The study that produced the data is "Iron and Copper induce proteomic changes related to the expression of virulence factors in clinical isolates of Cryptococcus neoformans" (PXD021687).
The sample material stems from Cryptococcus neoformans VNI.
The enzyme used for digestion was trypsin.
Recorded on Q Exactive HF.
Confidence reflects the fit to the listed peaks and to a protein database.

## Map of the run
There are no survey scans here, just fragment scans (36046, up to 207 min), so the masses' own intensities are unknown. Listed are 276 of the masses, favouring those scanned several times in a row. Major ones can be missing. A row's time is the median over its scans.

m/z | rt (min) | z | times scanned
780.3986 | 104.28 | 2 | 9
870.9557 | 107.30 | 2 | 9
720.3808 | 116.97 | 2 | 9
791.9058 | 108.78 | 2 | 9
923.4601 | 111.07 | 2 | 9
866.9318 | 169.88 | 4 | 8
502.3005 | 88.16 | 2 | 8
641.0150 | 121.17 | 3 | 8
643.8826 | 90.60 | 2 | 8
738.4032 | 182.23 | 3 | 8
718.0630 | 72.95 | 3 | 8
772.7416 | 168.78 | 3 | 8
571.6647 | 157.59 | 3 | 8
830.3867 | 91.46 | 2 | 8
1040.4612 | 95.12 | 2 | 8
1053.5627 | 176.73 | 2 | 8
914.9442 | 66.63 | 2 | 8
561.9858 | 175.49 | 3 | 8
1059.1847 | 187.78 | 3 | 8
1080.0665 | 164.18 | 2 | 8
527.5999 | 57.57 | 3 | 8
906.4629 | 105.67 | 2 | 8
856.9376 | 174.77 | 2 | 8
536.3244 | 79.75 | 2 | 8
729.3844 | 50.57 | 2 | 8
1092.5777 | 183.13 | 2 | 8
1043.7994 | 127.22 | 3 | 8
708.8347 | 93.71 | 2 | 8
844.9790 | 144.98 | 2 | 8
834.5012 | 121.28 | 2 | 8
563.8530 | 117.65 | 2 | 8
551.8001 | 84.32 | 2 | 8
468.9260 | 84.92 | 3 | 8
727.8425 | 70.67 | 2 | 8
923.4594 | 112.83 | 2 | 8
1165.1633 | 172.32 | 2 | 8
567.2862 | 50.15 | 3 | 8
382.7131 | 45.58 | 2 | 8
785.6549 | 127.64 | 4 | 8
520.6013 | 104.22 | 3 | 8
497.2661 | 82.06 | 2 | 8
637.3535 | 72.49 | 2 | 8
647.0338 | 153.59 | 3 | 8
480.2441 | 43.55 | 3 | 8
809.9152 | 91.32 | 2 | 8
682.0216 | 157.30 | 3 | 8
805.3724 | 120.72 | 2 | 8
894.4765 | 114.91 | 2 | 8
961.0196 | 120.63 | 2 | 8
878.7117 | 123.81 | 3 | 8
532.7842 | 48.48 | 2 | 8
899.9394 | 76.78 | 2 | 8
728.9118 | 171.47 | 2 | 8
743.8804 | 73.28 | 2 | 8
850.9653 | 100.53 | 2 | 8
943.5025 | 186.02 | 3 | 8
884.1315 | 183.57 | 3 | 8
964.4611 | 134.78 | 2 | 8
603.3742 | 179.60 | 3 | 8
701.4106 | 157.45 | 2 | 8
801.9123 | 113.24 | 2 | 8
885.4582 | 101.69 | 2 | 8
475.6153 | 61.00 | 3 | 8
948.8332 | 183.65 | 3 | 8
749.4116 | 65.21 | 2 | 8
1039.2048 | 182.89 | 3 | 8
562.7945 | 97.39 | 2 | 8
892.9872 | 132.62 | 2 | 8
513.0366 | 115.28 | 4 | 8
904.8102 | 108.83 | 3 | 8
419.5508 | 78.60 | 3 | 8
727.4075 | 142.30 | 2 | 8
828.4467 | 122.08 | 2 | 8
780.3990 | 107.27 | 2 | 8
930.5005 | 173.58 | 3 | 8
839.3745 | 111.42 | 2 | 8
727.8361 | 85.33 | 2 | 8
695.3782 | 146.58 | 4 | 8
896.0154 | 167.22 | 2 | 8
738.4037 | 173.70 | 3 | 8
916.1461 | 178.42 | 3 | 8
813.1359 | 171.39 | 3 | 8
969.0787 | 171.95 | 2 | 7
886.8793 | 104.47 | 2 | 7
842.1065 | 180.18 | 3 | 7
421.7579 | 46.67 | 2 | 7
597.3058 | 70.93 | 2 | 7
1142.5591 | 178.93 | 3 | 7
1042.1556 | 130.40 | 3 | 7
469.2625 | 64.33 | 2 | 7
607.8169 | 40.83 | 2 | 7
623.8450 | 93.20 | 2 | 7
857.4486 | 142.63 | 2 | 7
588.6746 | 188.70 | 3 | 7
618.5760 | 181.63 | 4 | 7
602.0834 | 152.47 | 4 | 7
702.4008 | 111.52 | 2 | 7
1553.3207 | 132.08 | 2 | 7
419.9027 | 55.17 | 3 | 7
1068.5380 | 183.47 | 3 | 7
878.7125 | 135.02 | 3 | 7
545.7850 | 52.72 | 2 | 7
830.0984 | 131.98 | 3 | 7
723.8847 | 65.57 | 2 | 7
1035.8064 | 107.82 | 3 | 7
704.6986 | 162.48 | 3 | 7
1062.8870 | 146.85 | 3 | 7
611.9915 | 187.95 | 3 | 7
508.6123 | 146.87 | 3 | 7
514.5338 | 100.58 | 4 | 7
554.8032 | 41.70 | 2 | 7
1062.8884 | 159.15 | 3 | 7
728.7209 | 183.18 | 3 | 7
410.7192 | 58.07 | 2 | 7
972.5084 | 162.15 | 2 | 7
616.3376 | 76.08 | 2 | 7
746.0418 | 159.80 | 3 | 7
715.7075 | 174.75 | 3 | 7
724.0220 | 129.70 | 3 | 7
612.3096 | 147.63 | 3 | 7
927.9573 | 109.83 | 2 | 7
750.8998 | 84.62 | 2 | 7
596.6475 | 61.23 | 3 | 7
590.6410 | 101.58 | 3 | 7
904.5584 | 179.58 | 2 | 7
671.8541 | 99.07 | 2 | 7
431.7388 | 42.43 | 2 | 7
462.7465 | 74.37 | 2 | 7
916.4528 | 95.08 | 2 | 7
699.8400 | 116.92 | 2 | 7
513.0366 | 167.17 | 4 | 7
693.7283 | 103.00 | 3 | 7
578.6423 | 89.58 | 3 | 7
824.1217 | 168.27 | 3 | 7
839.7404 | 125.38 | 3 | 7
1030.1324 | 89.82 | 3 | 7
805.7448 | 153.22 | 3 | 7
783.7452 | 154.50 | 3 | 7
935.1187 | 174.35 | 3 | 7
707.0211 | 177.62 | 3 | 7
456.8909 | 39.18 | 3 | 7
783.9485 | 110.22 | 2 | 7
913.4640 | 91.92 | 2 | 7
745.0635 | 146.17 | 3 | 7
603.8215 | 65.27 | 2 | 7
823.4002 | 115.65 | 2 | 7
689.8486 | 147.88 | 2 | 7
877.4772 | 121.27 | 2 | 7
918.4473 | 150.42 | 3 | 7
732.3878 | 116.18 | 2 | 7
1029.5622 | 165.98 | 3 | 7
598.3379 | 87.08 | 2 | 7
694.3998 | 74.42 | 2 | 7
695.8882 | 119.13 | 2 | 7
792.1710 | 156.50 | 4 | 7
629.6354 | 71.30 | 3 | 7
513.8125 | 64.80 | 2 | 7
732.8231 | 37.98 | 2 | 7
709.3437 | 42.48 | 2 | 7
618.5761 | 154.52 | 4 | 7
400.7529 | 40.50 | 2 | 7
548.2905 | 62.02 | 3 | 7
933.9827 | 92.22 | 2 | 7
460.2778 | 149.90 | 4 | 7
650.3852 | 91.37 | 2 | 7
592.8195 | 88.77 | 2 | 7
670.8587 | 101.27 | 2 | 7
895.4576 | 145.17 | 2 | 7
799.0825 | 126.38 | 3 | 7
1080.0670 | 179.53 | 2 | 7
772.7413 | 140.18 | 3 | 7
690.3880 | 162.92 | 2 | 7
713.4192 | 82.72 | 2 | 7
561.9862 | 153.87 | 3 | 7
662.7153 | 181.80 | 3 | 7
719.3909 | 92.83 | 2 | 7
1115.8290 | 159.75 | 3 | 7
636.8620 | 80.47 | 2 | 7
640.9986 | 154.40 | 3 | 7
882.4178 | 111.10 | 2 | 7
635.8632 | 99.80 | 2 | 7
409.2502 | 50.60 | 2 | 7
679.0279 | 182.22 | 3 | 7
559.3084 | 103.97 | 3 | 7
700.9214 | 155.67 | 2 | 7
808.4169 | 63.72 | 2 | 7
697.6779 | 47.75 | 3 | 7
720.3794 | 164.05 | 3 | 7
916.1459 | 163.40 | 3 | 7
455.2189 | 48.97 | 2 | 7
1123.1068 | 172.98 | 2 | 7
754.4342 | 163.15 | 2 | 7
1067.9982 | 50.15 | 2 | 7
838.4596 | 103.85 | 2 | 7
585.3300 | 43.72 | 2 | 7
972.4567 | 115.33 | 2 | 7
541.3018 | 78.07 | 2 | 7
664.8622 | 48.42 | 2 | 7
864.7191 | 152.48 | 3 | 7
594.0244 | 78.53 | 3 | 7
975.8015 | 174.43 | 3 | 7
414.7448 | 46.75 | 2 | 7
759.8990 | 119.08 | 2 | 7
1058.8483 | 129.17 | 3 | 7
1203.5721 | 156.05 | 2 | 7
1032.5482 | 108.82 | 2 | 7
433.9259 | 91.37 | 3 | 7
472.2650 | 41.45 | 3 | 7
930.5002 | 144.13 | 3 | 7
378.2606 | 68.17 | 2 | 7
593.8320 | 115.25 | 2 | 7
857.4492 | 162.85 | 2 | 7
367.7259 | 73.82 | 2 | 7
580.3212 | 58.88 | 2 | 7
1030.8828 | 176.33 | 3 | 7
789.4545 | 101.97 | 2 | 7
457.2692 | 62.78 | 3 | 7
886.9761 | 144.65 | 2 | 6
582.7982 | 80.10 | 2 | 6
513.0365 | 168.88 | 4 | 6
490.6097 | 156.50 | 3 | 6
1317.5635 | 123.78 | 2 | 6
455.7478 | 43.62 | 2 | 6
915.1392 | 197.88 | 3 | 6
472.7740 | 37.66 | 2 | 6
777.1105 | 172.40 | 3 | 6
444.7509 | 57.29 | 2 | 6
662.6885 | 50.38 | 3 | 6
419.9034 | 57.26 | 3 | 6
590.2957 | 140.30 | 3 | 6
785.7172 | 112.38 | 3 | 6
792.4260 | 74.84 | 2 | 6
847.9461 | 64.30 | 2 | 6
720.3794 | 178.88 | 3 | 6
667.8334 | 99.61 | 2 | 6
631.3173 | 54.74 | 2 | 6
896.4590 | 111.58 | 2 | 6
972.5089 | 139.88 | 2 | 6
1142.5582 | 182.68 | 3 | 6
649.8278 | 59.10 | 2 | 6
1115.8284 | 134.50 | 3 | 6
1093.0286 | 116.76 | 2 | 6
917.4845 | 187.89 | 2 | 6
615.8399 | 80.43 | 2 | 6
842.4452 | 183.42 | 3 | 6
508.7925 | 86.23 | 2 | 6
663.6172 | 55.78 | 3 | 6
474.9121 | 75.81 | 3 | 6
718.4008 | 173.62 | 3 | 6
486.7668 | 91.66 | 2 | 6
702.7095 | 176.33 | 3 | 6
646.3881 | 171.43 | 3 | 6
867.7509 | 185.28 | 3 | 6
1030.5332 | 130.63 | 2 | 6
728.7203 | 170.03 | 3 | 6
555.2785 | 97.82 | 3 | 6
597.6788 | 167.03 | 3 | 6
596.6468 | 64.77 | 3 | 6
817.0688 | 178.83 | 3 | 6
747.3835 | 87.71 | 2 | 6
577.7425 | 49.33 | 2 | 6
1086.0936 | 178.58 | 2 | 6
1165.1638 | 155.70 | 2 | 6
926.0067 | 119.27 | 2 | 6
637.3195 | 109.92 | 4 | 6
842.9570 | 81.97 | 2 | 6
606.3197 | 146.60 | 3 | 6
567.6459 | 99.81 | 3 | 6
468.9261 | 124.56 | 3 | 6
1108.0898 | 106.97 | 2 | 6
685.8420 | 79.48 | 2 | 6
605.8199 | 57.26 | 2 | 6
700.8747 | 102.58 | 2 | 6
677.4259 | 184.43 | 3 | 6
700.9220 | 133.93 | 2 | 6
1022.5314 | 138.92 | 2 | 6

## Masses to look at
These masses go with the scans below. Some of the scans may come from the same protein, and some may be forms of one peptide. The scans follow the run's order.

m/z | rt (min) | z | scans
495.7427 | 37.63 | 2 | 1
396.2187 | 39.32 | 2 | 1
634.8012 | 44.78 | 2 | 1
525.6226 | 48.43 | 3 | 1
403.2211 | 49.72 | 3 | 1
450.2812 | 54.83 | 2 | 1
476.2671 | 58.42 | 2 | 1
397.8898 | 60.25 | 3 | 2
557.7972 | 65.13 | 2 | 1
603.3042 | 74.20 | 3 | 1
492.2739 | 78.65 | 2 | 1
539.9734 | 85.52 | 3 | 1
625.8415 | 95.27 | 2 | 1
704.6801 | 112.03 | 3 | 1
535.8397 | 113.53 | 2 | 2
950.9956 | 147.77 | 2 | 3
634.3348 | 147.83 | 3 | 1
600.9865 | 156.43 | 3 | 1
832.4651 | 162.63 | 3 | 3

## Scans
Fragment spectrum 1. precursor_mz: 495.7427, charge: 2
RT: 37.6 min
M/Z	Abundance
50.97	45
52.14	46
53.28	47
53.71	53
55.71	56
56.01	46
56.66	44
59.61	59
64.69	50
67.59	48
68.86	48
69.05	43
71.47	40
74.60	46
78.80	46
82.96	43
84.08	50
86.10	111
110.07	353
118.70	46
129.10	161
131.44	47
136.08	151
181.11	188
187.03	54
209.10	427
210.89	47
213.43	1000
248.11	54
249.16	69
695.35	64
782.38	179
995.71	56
Match: HASPEFFR
Match confidence: 90%
Assigned peaks: 110.07 is immonium H, 181.11 is a2, 209.10 is b2, 695.35 is y5, 782.38 is y6

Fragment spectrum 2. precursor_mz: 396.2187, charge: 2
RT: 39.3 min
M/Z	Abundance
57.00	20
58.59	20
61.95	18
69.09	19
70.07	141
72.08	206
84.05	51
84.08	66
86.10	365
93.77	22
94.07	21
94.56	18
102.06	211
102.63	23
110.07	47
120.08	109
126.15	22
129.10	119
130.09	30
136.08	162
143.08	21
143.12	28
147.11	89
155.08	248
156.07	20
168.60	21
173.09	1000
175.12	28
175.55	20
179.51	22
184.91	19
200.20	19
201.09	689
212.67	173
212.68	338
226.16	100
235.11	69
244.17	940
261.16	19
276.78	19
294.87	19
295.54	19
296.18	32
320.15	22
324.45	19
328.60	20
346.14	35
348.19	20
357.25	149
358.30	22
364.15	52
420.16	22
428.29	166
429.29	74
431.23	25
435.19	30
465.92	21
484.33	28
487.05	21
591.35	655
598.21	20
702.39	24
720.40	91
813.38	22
Match: unassigned

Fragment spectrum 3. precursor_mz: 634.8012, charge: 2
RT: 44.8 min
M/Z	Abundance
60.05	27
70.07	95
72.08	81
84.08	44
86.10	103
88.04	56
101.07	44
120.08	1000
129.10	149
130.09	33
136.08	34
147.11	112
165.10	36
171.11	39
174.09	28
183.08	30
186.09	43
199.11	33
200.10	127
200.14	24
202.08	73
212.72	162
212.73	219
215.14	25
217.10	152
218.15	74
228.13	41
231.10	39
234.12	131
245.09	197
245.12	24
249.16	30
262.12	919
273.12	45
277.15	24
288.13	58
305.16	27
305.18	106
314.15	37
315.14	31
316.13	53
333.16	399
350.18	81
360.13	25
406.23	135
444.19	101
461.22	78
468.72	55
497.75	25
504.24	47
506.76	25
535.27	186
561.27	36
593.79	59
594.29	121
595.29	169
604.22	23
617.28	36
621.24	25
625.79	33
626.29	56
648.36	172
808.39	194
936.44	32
Match: FNAQC(cam)IETSAK
Match confidence: 99%
Assigned peaks: 60.05 is immonium S, 84.08 is immonium K-17, 86.10 is immonium L/I, 101.07 is immonium Q, 120.08 is immonium F, 129.10 is y1-18, 130.09 is y1-17, 147.11 is y1, 186.09 is int NA, 200.10 is int AQ, 200.14 is y2-18, 218.15 is y2, 231.10 is int ET, 234.12 is a2, 245.09 is b2-17, 262.12 is b2, 305.16 is a3, 305.18 is y3, 314.15 is int NAQ, 315.14 is b3-18, 316.13 is b3-17, 333.16 is b3, 360.13 is int AQC(cam), 406.23 is y4, 444.19 is b4-17, 461.22 is b4, 468.72 is y8(2+), 504.24 is y9(2+), 535.27 is y5, 561.27 is y10(2+), 604.22 is b5-17, 621.24 is b5, 625.79 is p-18(2+), 626.29 is p-17(2+), 648.36 is y6, 808.39 is y7, 936.44 is y8

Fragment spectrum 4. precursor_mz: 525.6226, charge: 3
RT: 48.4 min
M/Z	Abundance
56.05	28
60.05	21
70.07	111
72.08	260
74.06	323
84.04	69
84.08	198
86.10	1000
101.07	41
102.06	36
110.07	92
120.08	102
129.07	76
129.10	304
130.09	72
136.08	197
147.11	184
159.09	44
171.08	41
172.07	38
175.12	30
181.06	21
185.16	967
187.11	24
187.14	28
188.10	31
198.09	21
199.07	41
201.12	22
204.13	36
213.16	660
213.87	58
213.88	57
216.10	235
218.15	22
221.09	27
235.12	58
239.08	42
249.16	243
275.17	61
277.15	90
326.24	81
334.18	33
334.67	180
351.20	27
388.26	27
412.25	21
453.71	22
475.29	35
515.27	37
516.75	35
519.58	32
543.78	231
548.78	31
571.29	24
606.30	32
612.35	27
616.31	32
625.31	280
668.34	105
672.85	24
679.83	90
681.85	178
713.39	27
Match: LVIYGSTQTHSIGAK
Match confidence: 99%
Assigned peaks: 60.05 is immonium S, 72.08 is immonium V, 74.06 is y1(2+), 84.04 is immonium Q-17, 84.08 is immonium K-17, 86.10 is immonium L/I, 101.07 is immonium Q, 110.07 is immonium H, 129.07 is int GA, 129.10 is y1-18, 130.09 is y1-17, 136.08 is immonium Y, 147.11 is y1, 185.16 is a2, 201.12 is y2-17, 213.16 is b2, 218.15 is y2, 221.09 is int YG, 249.16 is int IY-28, 275.17 is y3, 277.15 is int IY, 326.24 is b3, 334.18 is int IYG, 388.26 is y4, 475.29 is y5, 515.27 is y10(2+), 543.78 is y11(2+), 612.35 is y6, 616.31 is y12-18(2+), 625.31 is y12(2+), 672.85 is y13-18(2+), 681.85 is y13(2+), 713.39 is y7

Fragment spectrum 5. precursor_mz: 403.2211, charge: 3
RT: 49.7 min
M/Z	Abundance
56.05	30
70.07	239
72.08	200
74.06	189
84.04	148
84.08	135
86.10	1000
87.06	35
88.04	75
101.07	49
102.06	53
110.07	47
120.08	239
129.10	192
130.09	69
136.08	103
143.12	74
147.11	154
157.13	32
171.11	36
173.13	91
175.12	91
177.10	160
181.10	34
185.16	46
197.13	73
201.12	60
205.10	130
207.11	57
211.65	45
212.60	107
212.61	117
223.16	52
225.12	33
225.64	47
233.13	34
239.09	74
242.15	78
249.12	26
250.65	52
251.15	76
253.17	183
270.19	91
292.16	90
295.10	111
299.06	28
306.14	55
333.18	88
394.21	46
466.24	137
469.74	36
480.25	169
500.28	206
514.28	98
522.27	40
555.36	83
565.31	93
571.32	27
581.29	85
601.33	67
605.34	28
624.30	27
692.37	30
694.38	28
Match: LRPM(ox)LTFGEK
Match confidence: 99%
Assigned peaks: 70.07 is immonium P, 74.06 is y1(2+), 84.04 is immonium E-18, 84.08 is immonium K-17, 86.10 is immonium L/I, 102.06 is immonium E, 120.08 is immonium F, 129.10 is y1-18, 130.09 is y1-17, 147.11 is y1, 175.12 is b3-18(2+), 177.10 is int FG-28, 205.10 is int FG, 249.12 is int TF, 253.17 is b2-17, 270.19 is b2, 306.14 is int TFG, 333.18 is y3, 469.74 is y8(2+), 480.25 is y4, 514.28 is b4, 522.27 is b9-18(2+), 581.29 is y5, 694.38 is y6

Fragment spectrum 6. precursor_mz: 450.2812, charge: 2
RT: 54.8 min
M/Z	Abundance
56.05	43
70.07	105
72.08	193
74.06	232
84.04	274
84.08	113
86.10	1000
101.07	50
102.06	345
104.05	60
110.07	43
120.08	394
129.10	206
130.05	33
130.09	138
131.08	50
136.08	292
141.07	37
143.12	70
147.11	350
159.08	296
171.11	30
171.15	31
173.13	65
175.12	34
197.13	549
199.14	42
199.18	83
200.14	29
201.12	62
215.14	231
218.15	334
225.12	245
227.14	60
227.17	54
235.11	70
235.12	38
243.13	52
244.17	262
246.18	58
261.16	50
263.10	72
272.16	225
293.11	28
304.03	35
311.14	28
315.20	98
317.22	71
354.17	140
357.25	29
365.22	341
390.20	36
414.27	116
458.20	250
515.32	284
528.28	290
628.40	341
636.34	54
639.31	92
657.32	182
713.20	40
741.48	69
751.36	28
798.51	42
Match: TGLLTVAPK
Match confidence: 99%
Assigned peaks: 70.07 is immonium P, 72.08 is immonium V, 74.06 is a1, 84.08 is immonium K-17, 86.10 is immonium L/I, 129.10 is y1-18, 130.09 is y1-17, 131.08 is a2, 141.07 is b2-18, 143.12 is int GL-28, 147.11 is y1, 159.08 is b2, 171.11 is int GL, 173.13 is int TV-28, 197.13 is int LT-18, 199.18 is int LL-28, 201.12 is int TV, 215.14 is int LT, 227.14 is y2-17, 227.17 is int LL, 244.17 is y2, 272.16 is b3, 315.20 is y3, 414.27 is y4, 515.32 is y5, 628.40 is y6, 741.48 is y7, 798.51 is y8

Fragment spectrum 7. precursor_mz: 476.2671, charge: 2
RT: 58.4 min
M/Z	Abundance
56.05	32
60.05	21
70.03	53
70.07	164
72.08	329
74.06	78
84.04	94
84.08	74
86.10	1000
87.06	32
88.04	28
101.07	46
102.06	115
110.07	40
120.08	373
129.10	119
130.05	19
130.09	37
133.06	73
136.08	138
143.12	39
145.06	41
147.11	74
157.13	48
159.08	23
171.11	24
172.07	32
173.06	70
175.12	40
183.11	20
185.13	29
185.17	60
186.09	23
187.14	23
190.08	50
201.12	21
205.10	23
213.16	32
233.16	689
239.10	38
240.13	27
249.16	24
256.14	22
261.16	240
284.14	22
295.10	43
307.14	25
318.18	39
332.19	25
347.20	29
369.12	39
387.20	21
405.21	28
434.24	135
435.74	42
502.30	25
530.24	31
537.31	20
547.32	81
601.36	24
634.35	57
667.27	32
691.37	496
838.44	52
Match: LFGSLSATR
Match confidence: 99%
Assigned peaks: 60.05 is immonium S, 74.06 is immonium T, 86.10 is immonium L/I, 120.08 is immonium F, 145.06 is int GS, 159.08 is int SA, 175.12 is y1, 183.11 is int SL-18, 201.12 is int SL, 205.10 is int FG, 233.16 is a2, 261.16 is b2, 318.18 is b3, 347.20 is y3, 387.20 is b4-18, 405.21 is b4, 434.24 is y4, 547.32 is y5, 634.35 is y6, 691.37 is y7, 838.44 is y8

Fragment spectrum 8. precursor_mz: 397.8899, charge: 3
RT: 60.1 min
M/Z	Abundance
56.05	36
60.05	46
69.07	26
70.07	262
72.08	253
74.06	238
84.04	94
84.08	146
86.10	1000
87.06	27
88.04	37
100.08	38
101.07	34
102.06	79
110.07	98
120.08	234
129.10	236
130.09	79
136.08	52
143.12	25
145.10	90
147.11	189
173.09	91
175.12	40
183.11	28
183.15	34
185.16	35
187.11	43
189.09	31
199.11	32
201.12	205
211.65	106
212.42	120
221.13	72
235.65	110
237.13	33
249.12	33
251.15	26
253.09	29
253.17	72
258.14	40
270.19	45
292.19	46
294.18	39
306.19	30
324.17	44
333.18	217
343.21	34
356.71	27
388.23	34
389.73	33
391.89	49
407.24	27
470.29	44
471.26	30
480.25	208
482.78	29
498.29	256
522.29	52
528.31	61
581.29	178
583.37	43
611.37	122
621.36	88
Relative to scan 5, the neutral mass is about 15.99 Da lighter. Shared peaks include that scan's b2, y1, y1(2+), y3, y4 and y5. Moved by the same mass: that scan's b4 to 498.29.
Match: LRPMLTFGEK
Match confidence: 99%
Assigned peaks: 70.07 is immonium P, 74.06 is y1(2+), 84.04 is immonium E-18, 84.08 is immonium K-17, 86.10 is immonium L/I, 102.06 is immonium E, 120.08 is immonium F, 129.10 is y1-18, 130.09 is y1-17, 147.11 is y1, 175.12 is b3-18(2+), 221.13 is int TF-28, 249.12 is int TF, 253.17 is b2-17, 258.14 is y2-18, 270.19 is b2, 306.19 is b5(2+), 333.18 is y3, 356.71 is b6(2+), 391.89 is p-18(3+), 470.29 is a4, 480.25 is y4, 498.29 is b4, 581.29 is y5, 583.37 is a5, 611.37 is b5

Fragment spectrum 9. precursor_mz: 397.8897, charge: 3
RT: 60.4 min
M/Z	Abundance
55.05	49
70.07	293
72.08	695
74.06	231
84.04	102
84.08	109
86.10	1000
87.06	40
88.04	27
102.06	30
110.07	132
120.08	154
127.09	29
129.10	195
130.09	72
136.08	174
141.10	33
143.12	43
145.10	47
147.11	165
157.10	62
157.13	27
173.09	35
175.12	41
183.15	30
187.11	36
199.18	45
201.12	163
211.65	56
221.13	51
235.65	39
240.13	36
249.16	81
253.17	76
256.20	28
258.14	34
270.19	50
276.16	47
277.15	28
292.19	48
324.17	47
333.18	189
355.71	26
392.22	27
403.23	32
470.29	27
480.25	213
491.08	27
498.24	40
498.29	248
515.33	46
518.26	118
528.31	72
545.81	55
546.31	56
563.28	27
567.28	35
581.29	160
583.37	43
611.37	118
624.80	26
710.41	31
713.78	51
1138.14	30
The same precursor as scan 8 and at about the same time. Recurring here: that scan's b2, b4, b5, y1, y1(2+), y3, y4 and y5.
Match: LRPMLTFGEK
Match confidence: 99%
Assigned peaks: 70.07 is immonium P, 74.06 is y1(2+), 84.04 is immonium E-18, 84.08 is immonium K-17, 86.10 is immonium L/I, 102.06 is immonium E, 120.08 is immonium F, 127.09 is b2-17(2+), 129.10 is y1-18, 130.09 is y1-17, 147.11 is y1, 175.12 is b3-18(2+), 253.17 is b2-17, 258.14 is y2-18, 270.19 is b2, 276.16 is y2, 333.18 is y3, 470.29 is a4, 480.25 is y4, 498.29 is b4, 581.29 is y5, 583.37 is a5, 611.37 is b5

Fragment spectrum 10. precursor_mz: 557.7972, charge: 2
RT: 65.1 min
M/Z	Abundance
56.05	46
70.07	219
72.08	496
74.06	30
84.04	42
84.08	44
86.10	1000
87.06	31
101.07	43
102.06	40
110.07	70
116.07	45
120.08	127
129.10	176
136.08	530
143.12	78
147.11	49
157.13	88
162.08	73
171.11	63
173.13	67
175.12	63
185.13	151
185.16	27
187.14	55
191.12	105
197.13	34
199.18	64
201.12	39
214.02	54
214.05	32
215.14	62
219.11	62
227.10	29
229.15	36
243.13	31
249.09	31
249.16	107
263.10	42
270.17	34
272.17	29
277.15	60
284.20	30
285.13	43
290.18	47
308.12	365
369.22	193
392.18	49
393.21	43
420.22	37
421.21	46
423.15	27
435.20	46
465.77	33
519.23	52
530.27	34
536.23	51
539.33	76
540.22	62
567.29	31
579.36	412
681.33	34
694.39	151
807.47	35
Match: SGYIDPLPPR
Match confidence: 99%
Assigned peaks: 70.07 is immonium P, 86.10 is immonium L/I, 136.08 is immonium Y, 175.12 is y1, 249.16 is int YI-28, 272.17 is y2, 277.15 is int YI, 290.18 is y5(2+), 308.12 is b3, 369.22 is y3, 392.18 is int YID, 393.21 is a4, 421.21 is b4, 536.23 is b5, 579.36 is y5, 694.39 is y6, 807.47 is y7

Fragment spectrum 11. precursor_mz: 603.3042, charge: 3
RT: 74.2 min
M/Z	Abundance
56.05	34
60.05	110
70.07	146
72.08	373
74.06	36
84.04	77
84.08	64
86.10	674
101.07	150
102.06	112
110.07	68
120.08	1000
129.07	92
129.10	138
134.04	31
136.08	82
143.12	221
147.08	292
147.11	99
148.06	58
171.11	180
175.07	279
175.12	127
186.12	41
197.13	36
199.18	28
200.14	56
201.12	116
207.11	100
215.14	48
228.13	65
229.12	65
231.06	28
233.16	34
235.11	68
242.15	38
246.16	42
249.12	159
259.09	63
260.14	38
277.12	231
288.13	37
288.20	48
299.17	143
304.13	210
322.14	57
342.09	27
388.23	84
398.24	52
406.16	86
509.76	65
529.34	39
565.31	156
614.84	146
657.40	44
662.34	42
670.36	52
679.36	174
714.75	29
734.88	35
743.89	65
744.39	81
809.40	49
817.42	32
Match: SSFEEVSTFHQQILR
Match confidence: 99%
Assigned peaks: 60.05 is a1, 72.08 is immonium V, 74.06 is immonium T, 84.04 is immonium E-18, 86.10 is immonium L/I, 101.07 is immonium Q, 102.06 is immonium E, 110.07 is immonium H, 120.08 is immonium F, 147.08 is a2, 175.07 is b2, 175.12 is y1, 201.12 is int EV-28, 207.11 is int SF-28, 229.12 is int EV, 235.11 is int SF, 242.15 is int QI, 249.12 is int TF, 259.09 is int EE, 277.12 is int FE, 288.20 is y2, 304.13 is b3-18, 322.14 is b3, 406.16 is int FEE, 529.34 is y4, 565.31 is y9(2+), 614.84 is y10(2+), 657.40 is y5, 670.36 is y11-18(2+), 679.36 is y11(2+), 734.88 is y12-18(2+), 743.89 is y12(2+), 744.39 is y12(2+) 13C, 817.42 is y13(2+)
Looks chimeric with: AVQVFDLEASK [z=2] - 147.11 is y1, 171.11 is b2, 299.17 is b3, 398.24 is b4, 662.34 is y6, 809.40 is y7

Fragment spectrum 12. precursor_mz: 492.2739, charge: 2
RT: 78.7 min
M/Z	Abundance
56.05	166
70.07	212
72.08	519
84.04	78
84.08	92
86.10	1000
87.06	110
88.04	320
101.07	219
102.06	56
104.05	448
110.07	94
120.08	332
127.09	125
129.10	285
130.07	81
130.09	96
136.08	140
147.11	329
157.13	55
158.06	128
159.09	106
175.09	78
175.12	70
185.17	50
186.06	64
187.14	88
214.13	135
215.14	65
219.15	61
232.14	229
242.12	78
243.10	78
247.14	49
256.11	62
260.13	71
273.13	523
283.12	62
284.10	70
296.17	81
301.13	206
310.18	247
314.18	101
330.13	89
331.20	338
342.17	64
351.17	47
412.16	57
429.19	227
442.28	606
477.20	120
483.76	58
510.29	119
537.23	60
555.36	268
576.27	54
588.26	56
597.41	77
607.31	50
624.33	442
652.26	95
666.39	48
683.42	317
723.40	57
Match: NWQIPLGR
Match confidence: 99%
Assigned peaks: 70.07 is immonium P, 84.04 is immonium Q-17, 86.10 is immonium L/I, 87.06 is a1, 101.07 is immonium Q, 159.09 is immonium W, 175.12 is y1, 273.13 is a2, 283.12 is b2-18, 284.10 is b2-17, 301.13 is b2, 412.16 is b3-17, 429.19 is b3, 442.28 is y4, 483.76 is p-17(2+), 555.36 is y5, 666.39 is y6-17, 683.42 is y6

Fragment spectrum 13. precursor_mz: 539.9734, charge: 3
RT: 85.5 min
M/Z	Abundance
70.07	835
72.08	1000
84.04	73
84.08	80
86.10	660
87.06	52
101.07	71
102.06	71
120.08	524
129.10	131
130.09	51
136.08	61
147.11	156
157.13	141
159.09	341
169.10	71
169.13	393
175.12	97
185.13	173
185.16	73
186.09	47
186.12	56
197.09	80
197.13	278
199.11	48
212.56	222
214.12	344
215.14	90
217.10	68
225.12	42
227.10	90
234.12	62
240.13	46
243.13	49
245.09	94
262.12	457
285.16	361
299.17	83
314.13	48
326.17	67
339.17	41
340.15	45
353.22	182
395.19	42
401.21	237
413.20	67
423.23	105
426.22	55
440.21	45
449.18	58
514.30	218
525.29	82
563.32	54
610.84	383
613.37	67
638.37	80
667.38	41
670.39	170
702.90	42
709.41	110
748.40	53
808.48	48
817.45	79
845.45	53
Match: VNALPESVVAIVNHR
Match confidence: 99%
Assigned peaks: 70.07 is immonium P, 72.08 is immonium V, 84.04 is immonium E-18, 86.10 is immonium L/I, 87.06 is immonium N, 102.06 is immonium E, 157.13 is int AL-28, 175.12 is y1, 185.13 is int AL, 186.09 is int NA, 186.12 is a2, 197.09 is b2-17, 199.11 is int PE-28, 214.12 is b2, 227.10 is int PE, 285.16 is b3, 299.17 is int NAL, 314.13 is int PES, 413.20 is int PESV, 426.22 is y3, 525.29 is y4, 610.84 is y11(2+), 638.37 is y5, 667.38 is y12(2+), 702.90 is y13(2+), 709.41 is y6, 808.48 is y7

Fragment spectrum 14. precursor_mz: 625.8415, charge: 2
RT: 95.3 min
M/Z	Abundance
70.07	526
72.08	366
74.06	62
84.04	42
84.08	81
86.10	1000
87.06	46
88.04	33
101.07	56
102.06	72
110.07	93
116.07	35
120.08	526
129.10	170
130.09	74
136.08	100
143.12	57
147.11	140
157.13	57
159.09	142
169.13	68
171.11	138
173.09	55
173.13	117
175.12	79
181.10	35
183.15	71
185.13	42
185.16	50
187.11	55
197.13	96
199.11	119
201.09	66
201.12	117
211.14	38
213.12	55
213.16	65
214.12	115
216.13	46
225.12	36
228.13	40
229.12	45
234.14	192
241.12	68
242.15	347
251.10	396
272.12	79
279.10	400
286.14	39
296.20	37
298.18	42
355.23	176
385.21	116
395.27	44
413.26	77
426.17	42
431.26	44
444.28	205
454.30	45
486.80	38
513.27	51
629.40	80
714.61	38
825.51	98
Match: DYFPVVVVANK
Match confidence: 98%
Assigned peaks: 70.07 is immonium P, 72.08 is immonium V, 84.08 is immonium K-17, 87.06 is immonium N, 88.04 is a1, 120.08 is immonium F, 129.10 is y1-18, 130.09 is y1-17, 136.08 is immonium Y, 147.11 is y1, 251.10 is a2, 279.10 is b2, 296.20 is int PVV, 395.27 is int PVVV, 413.26 is y8(2+), 426.17 is b3, 431.26 is y4, 486.80 is y9(2+), 629.40 is y6, 825.51 is y8

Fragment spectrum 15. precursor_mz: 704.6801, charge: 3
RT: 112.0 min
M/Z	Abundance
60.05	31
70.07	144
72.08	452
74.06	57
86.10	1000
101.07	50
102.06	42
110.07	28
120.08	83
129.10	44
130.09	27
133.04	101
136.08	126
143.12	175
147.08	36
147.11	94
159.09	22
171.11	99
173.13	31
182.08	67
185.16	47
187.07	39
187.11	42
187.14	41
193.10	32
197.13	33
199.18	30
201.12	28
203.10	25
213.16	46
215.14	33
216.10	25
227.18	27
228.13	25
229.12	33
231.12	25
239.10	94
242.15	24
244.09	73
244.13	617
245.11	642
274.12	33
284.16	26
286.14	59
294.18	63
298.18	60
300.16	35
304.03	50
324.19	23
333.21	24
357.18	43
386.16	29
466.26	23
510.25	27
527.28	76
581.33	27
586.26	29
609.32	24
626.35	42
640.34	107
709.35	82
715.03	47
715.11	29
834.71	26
Match: GLDQLVTTLC(cam)GSSANETAFK
Match confidence: 90%
Assigned peaks: 60.05 is immonium S, 72.08 is immonium V, 74.06 is y1(2+), 86.10 is immonium L/I, 101.07 is immonium Q, 102.06 is immonium E, 120.08 is immonium F, 129.10 is y1-18, 130.09 is y1-17, 133.04 is immonium C(cam), 143.12 is a2, 147.11 is y1, 171.11 is b2, 173.13 is int VT-28, 185.16 is int LV-28, 187.14 is int TL-28, 197.13 is int TL-18, 201.12 is int VT, 203.10 is int TT, 213.16 is int LV, 215.14 is int TL, 216.10 is int DQ-28, 229.12 is int LD, 242.15 is int QL, 244.09 is int DQ, 274.12 is int LC(cam), 286.14 is b3, 294.18 is y2, 357.18 is int LDQ, 466.26 is y4, 510.25 is b5-17, 527.28 is b5, 586.26 is y11(2+), 609.32 is b6-17, 626.35 is b6, 709.35 is y6

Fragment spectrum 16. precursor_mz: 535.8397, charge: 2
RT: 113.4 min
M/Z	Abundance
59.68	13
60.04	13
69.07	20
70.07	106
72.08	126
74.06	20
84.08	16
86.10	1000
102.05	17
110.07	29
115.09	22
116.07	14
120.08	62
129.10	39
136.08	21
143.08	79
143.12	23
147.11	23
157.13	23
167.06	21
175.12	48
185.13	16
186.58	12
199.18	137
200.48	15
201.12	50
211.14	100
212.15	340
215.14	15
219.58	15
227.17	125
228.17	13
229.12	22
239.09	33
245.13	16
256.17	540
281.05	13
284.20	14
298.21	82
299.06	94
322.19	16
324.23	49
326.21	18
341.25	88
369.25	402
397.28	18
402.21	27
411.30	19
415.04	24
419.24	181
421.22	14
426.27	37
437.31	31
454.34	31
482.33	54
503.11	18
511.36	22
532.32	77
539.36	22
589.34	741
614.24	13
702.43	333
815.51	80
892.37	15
Match: AAILLGLPFR
Match confidence: 99%
Assigned peaks: 70.07 is immonium P, 86.10 is immonium L/I, 115.09 is a2, 120.08 is immonium F, 143.08 is b2, 157.13 is int AI-28, 175.12 is y1, 185.13 is int AI, 199.18 is int IL-28, 211.14 is int LP, 227.17 is int IL, 228.17 is a3, 245.13 is int PF, 256.17 is b3, 284.20 is int LLG, 298.21 is int AIL, 322.19 is y2, 341.25 is a4, 369.25 is b4, 397.28 is int ILLG, 402.21 is y3-17, 411.30 is int AILL, 419.24 is y3, 454.34 is a5, 482.33 is b5, 532.32 is y4, 539.36 is b6, 589.34 is y5, 702.43 is y6, 815.51 is y7

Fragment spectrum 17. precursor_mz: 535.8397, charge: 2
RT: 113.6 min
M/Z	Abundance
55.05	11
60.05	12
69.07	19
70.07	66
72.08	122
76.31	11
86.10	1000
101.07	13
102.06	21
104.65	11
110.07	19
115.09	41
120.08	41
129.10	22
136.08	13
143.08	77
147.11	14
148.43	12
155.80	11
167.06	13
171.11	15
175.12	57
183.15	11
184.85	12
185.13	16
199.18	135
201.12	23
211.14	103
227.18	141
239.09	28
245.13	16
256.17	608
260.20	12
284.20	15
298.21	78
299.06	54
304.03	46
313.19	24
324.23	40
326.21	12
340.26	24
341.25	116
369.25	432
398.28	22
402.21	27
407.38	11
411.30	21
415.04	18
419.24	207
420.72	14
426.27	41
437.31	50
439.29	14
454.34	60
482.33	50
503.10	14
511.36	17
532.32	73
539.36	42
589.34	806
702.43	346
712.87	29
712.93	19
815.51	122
The same precursor as scan 16 and at about the same time. Recurring here: scan 16's b5, b6, y1, y3, y4, y5, y6 and y7.
Match: AAILLGLPFR
Match confidence: 99%
Assigned peaks: 70.07 is immonium P, 86.10 is immonium L/I, 115.09 is a2, 120.08 is immonium F, 143.08 is b2, 171.11 is int LG, 175.12 is y1, 183.15 is int LP-28, 185.13 is int AI, 199.18 is int IL-28, 211.14 is int LP, 227.18 is int IL, 245.13 is int PF, 256.17 is b3, 284.20 is int LLG, 298.21 is int AIL, 340.26 is int ILL, 341.25 is a4, 369.25 is b4, 402.21 is y3-17, 411.30 is int AILL, 419.24 is y3, 454.34 is a5, 482.33 is b5, 511.36 is a6, 532.32 is y4, 539.36 is b6, 589.34 is y5, 702.43 is y6, 815.51 is y7

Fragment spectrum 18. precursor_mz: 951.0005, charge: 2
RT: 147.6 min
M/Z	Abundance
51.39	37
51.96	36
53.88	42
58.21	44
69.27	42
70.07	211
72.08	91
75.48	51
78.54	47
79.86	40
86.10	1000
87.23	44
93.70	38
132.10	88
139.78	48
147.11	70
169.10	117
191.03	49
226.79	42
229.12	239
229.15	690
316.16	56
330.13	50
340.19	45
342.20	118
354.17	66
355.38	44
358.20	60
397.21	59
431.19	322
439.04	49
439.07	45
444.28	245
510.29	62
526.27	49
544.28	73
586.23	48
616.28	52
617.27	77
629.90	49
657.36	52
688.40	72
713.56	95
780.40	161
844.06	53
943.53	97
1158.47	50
Match: IDIPAFDWPSAPFPSLK
Match confidence: 99%
Assigned peaks: 70.07 is immonium P, 86.10 is immonium L/I, 147.11 is y1, 169.10 is int PA, 229.12 is b2, 316.16 is int PAF, 342.20 is b3, 397.21 is int DIPA, 431.19 is int PAFD, 444.28 is y4, 510.29 is b5, 617.27 is int PAFDW, 657.36 is b6, 688.40 is y6, 780.40 is y14(2+), 943.53 is y9

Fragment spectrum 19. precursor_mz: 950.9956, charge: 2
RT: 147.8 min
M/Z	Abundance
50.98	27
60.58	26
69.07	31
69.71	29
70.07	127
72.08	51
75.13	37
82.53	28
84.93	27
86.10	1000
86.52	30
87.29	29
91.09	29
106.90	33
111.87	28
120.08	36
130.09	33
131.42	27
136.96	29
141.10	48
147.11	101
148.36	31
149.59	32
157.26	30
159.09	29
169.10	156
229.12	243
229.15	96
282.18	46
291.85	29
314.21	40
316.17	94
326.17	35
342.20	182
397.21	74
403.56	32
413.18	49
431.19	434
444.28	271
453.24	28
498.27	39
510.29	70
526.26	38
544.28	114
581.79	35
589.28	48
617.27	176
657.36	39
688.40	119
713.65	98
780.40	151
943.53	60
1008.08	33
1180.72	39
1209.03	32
Same precursor as scan 18 and at about the same time. Shared peaks include scan 18's b3, b5, b6, y1, y4, y6, y9 and y14(2+).
Match: IDIPAFDWPSAPFPSLK
Match confidence: 99%
Assigned peaks: 70.07 is immonium P, 86.10 is immonium L/I, 120.08 is immonium F, 130.09 is y1-17, 141.10 is int PA-28, 147.11 is y1, 159.09 is immonium W, 169.10 is int PA, 229.12 is b2, 282.18 is int IPA, 314.21 is a3, 316.17 is int PAF, 326.17 is int DIP, 342.20 is b3, 397.21 is int DIPA, 431.19 is int PAFD, 444.28 is y4, 510.29 is b5, 617.27 is int PAFDW, 657.36 is b6, 688.40 is y6, 780.40 is y14(2+), 943.53 is y9

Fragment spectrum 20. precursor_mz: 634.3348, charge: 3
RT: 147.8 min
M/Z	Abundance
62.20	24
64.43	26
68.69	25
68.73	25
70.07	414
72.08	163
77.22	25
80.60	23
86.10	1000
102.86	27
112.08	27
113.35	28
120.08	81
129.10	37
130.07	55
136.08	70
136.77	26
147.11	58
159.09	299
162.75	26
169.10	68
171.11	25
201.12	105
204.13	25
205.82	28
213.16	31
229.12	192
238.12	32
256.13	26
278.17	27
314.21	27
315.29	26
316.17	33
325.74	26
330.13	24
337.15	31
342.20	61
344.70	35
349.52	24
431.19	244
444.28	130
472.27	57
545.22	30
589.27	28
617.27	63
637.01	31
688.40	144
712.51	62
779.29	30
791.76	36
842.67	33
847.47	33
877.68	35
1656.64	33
Same neutral mass as scan 18, in a different charge state and at about the same time. Recurring here: that scan's b2, b3, y1, y4 and y6.
Match: IDIPAFDWPSAPFPSLK
Match confidence: 90%
Assigned peaks: 70.07 is immonium P, 86.10 is immonium L/I, 120.08 is immonium F, 129.10 is y1-18, 147.11 is y1, 159.09 is immonium W, 169.10 is int PA, 201.12 is a2, 229.12 is b2, 238.12 is int PSA-18, 256.13 is int PSA, 314.21 is a3, 316.17 is int PAF, 342.20 is b3, 344.70 is y6(2+), 431.19 is int PAFD, 444.28 is y4, 472.27 is y9(2+), 617.27 is int PAFDW, 688.40 is y6

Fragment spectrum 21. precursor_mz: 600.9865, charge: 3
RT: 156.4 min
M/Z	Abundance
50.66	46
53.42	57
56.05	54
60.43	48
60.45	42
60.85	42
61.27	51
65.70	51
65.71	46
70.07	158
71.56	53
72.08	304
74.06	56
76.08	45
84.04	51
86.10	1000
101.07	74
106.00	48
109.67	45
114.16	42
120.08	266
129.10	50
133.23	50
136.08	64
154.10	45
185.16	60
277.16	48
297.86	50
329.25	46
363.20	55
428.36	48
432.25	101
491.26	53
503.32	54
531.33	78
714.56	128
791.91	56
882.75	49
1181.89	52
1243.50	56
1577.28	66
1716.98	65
Match: no peptide assigned

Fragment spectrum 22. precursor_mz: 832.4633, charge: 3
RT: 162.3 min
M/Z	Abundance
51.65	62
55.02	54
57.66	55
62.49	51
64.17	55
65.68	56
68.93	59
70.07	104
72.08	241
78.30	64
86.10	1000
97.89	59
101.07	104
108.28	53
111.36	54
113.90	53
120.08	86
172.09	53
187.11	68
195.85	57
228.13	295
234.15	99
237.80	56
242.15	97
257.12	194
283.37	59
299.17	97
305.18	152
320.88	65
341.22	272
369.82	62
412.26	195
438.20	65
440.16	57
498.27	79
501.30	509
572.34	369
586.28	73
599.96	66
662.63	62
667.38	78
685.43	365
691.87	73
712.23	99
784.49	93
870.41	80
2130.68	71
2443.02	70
Match: INLASSVAELQQQITDVIAPVASK
Match confidence: 90%
Assigned peaks: 70.07 is immonium P, 72.08 is immonium V, 86.10 is immonium L/I, 101.07 is immonium Q, 187.11 is int SV, 228.13 is b2, 234.15 is y2, 242.15 is y5-18(2+), 257.12 is int QQ, 299.17 is int NLA, 305.18 is y3, 341.22 is b3, 412.26 is b4, 498.27 is int LQQQ, 501.30 is y5, 572.34 is y6, 667.38 is b7-18, 685.43 is y7, 784.49 is y8

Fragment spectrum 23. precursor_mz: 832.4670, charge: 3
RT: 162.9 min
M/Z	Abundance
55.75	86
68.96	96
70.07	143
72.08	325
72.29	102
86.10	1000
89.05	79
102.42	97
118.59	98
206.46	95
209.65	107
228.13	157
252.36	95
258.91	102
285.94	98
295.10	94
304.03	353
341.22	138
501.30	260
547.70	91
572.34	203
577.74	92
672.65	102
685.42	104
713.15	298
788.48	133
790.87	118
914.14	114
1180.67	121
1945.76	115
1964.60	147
Same precursor as scan 22. The peaks in common include that scan's b2, b3, y5, y6 and y7.
Match: INLASSVAELQQQITDVIAPVASK
Match confidence: 60%
Assigned peaks: 70.07 is immonium P, 72.08 is immonium V, 86.10 is immonium L/I, 228.13 is b2, 341.22 is b3, 501.30 is y5, 572.34 is y6, 685.42 is y7

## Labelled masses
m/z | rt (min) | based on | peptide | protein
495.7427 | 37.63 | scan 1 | HASPEFFR | 4-aminobutyrate aminotransferase (J9VMK2)
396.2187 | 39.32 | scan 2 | unlabelled | -
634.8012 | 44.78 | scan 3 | FNAQC(cam)IETSAK | Ras-like protein (J9VDS7)
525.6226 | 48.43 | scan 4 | LVIYGSTQTHSIGAK | Aromatic-L-amino-acid decarboxylase (J9VP18)
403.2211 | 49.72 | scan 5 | LRPM(ox)LTFGEK | 4-aminobutyrate aminotransferase (J9VMK2)
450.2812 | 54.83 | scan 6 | TGLLTVAPK | 4-aminobutyrate aminotransferase (J9VMK2)
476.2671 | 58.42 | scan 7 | LFGSLSATR | 4-aminobutyrate aminotransferase (J9VMK2)
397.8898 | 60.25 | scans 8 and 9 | LRPMLTFGEK | 4-aminobutyrate aminotransferase (J9VMK2)
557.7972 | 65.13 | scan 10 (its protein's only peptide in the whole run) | SGYIDPLPPR | Glucose oxidase (J9W2F6) (rests on one peptide)
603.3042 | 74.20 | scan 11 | SSFEEVSTFHQQILR | Ras-like protein (J9VDS7)
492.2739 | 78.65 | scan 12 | NWQIPLGR | Aromatic-L-amino-acid decarboxylase (J9VP18)
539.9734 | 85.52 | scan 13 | VNALPESVVAIVNHR | Gly-Xaa carboxypeptidase (J9VVK0)
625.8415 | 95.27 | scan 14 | DYFPVVVVANK | Ras-like protein (J9VDS7)
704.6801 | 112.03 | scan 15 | GLDQLVTTLC(cam)GSSANETAFK | 4-aminobutyrate aminotransferase (J9VMK2)
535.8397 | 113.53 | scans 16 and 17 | AAILLGLPFR | Aromatic-L-amino-acid decarboxylase (J9VP18)
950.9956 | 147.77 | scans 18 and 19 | IDIPAFDWPSAPFPSLK | 4-aminobutyrate aminotransferase (J9VMK2)
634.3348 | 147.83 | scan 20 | IDIPAFDWPSAPFPSLK | 4-aminobutyrate aminotransferase (J9VMK2)
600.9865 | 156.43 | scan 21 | unlabelled | -
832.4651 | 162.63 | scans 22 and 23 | INLASSVAELQQQITDVIAPVASK | Gly-Xaa carboxypeptidase (J9VVK0)

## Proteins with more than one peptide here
- Scans 1, 5, 6, 7, 8, 9, 15, 18, 19 and 20: 6 peptides of 4-aminobutyrate aminotransferase (CNAG_02366, J9VMK2). These scans cover residues 140-168, 218-226, 233-249, 299-306 and 476-485 of its 501 residues.
- Scans 3, 11 and 14: 3 peptides of Ras-like protein (CNAG_00293, J9VDS7). These scans cover residues 94-108, 113-123 and 144-154 of its 216 residues.
- Scans 4, 12, 16 and 17: 3 peptides of Aromatic-L-amino-acid decarboxylase (CNAG_00966, J9VP18). These scans cover residues 192-216 and 363-370 of its 515 residues.
- Scans 13 and 22: 2 peptides of Gly-Xaa carboxypeptidase (CNAG_03420, J9VVK0). These scans cover residues 424-462 of its 616 residues. Scan 23 may belong here too.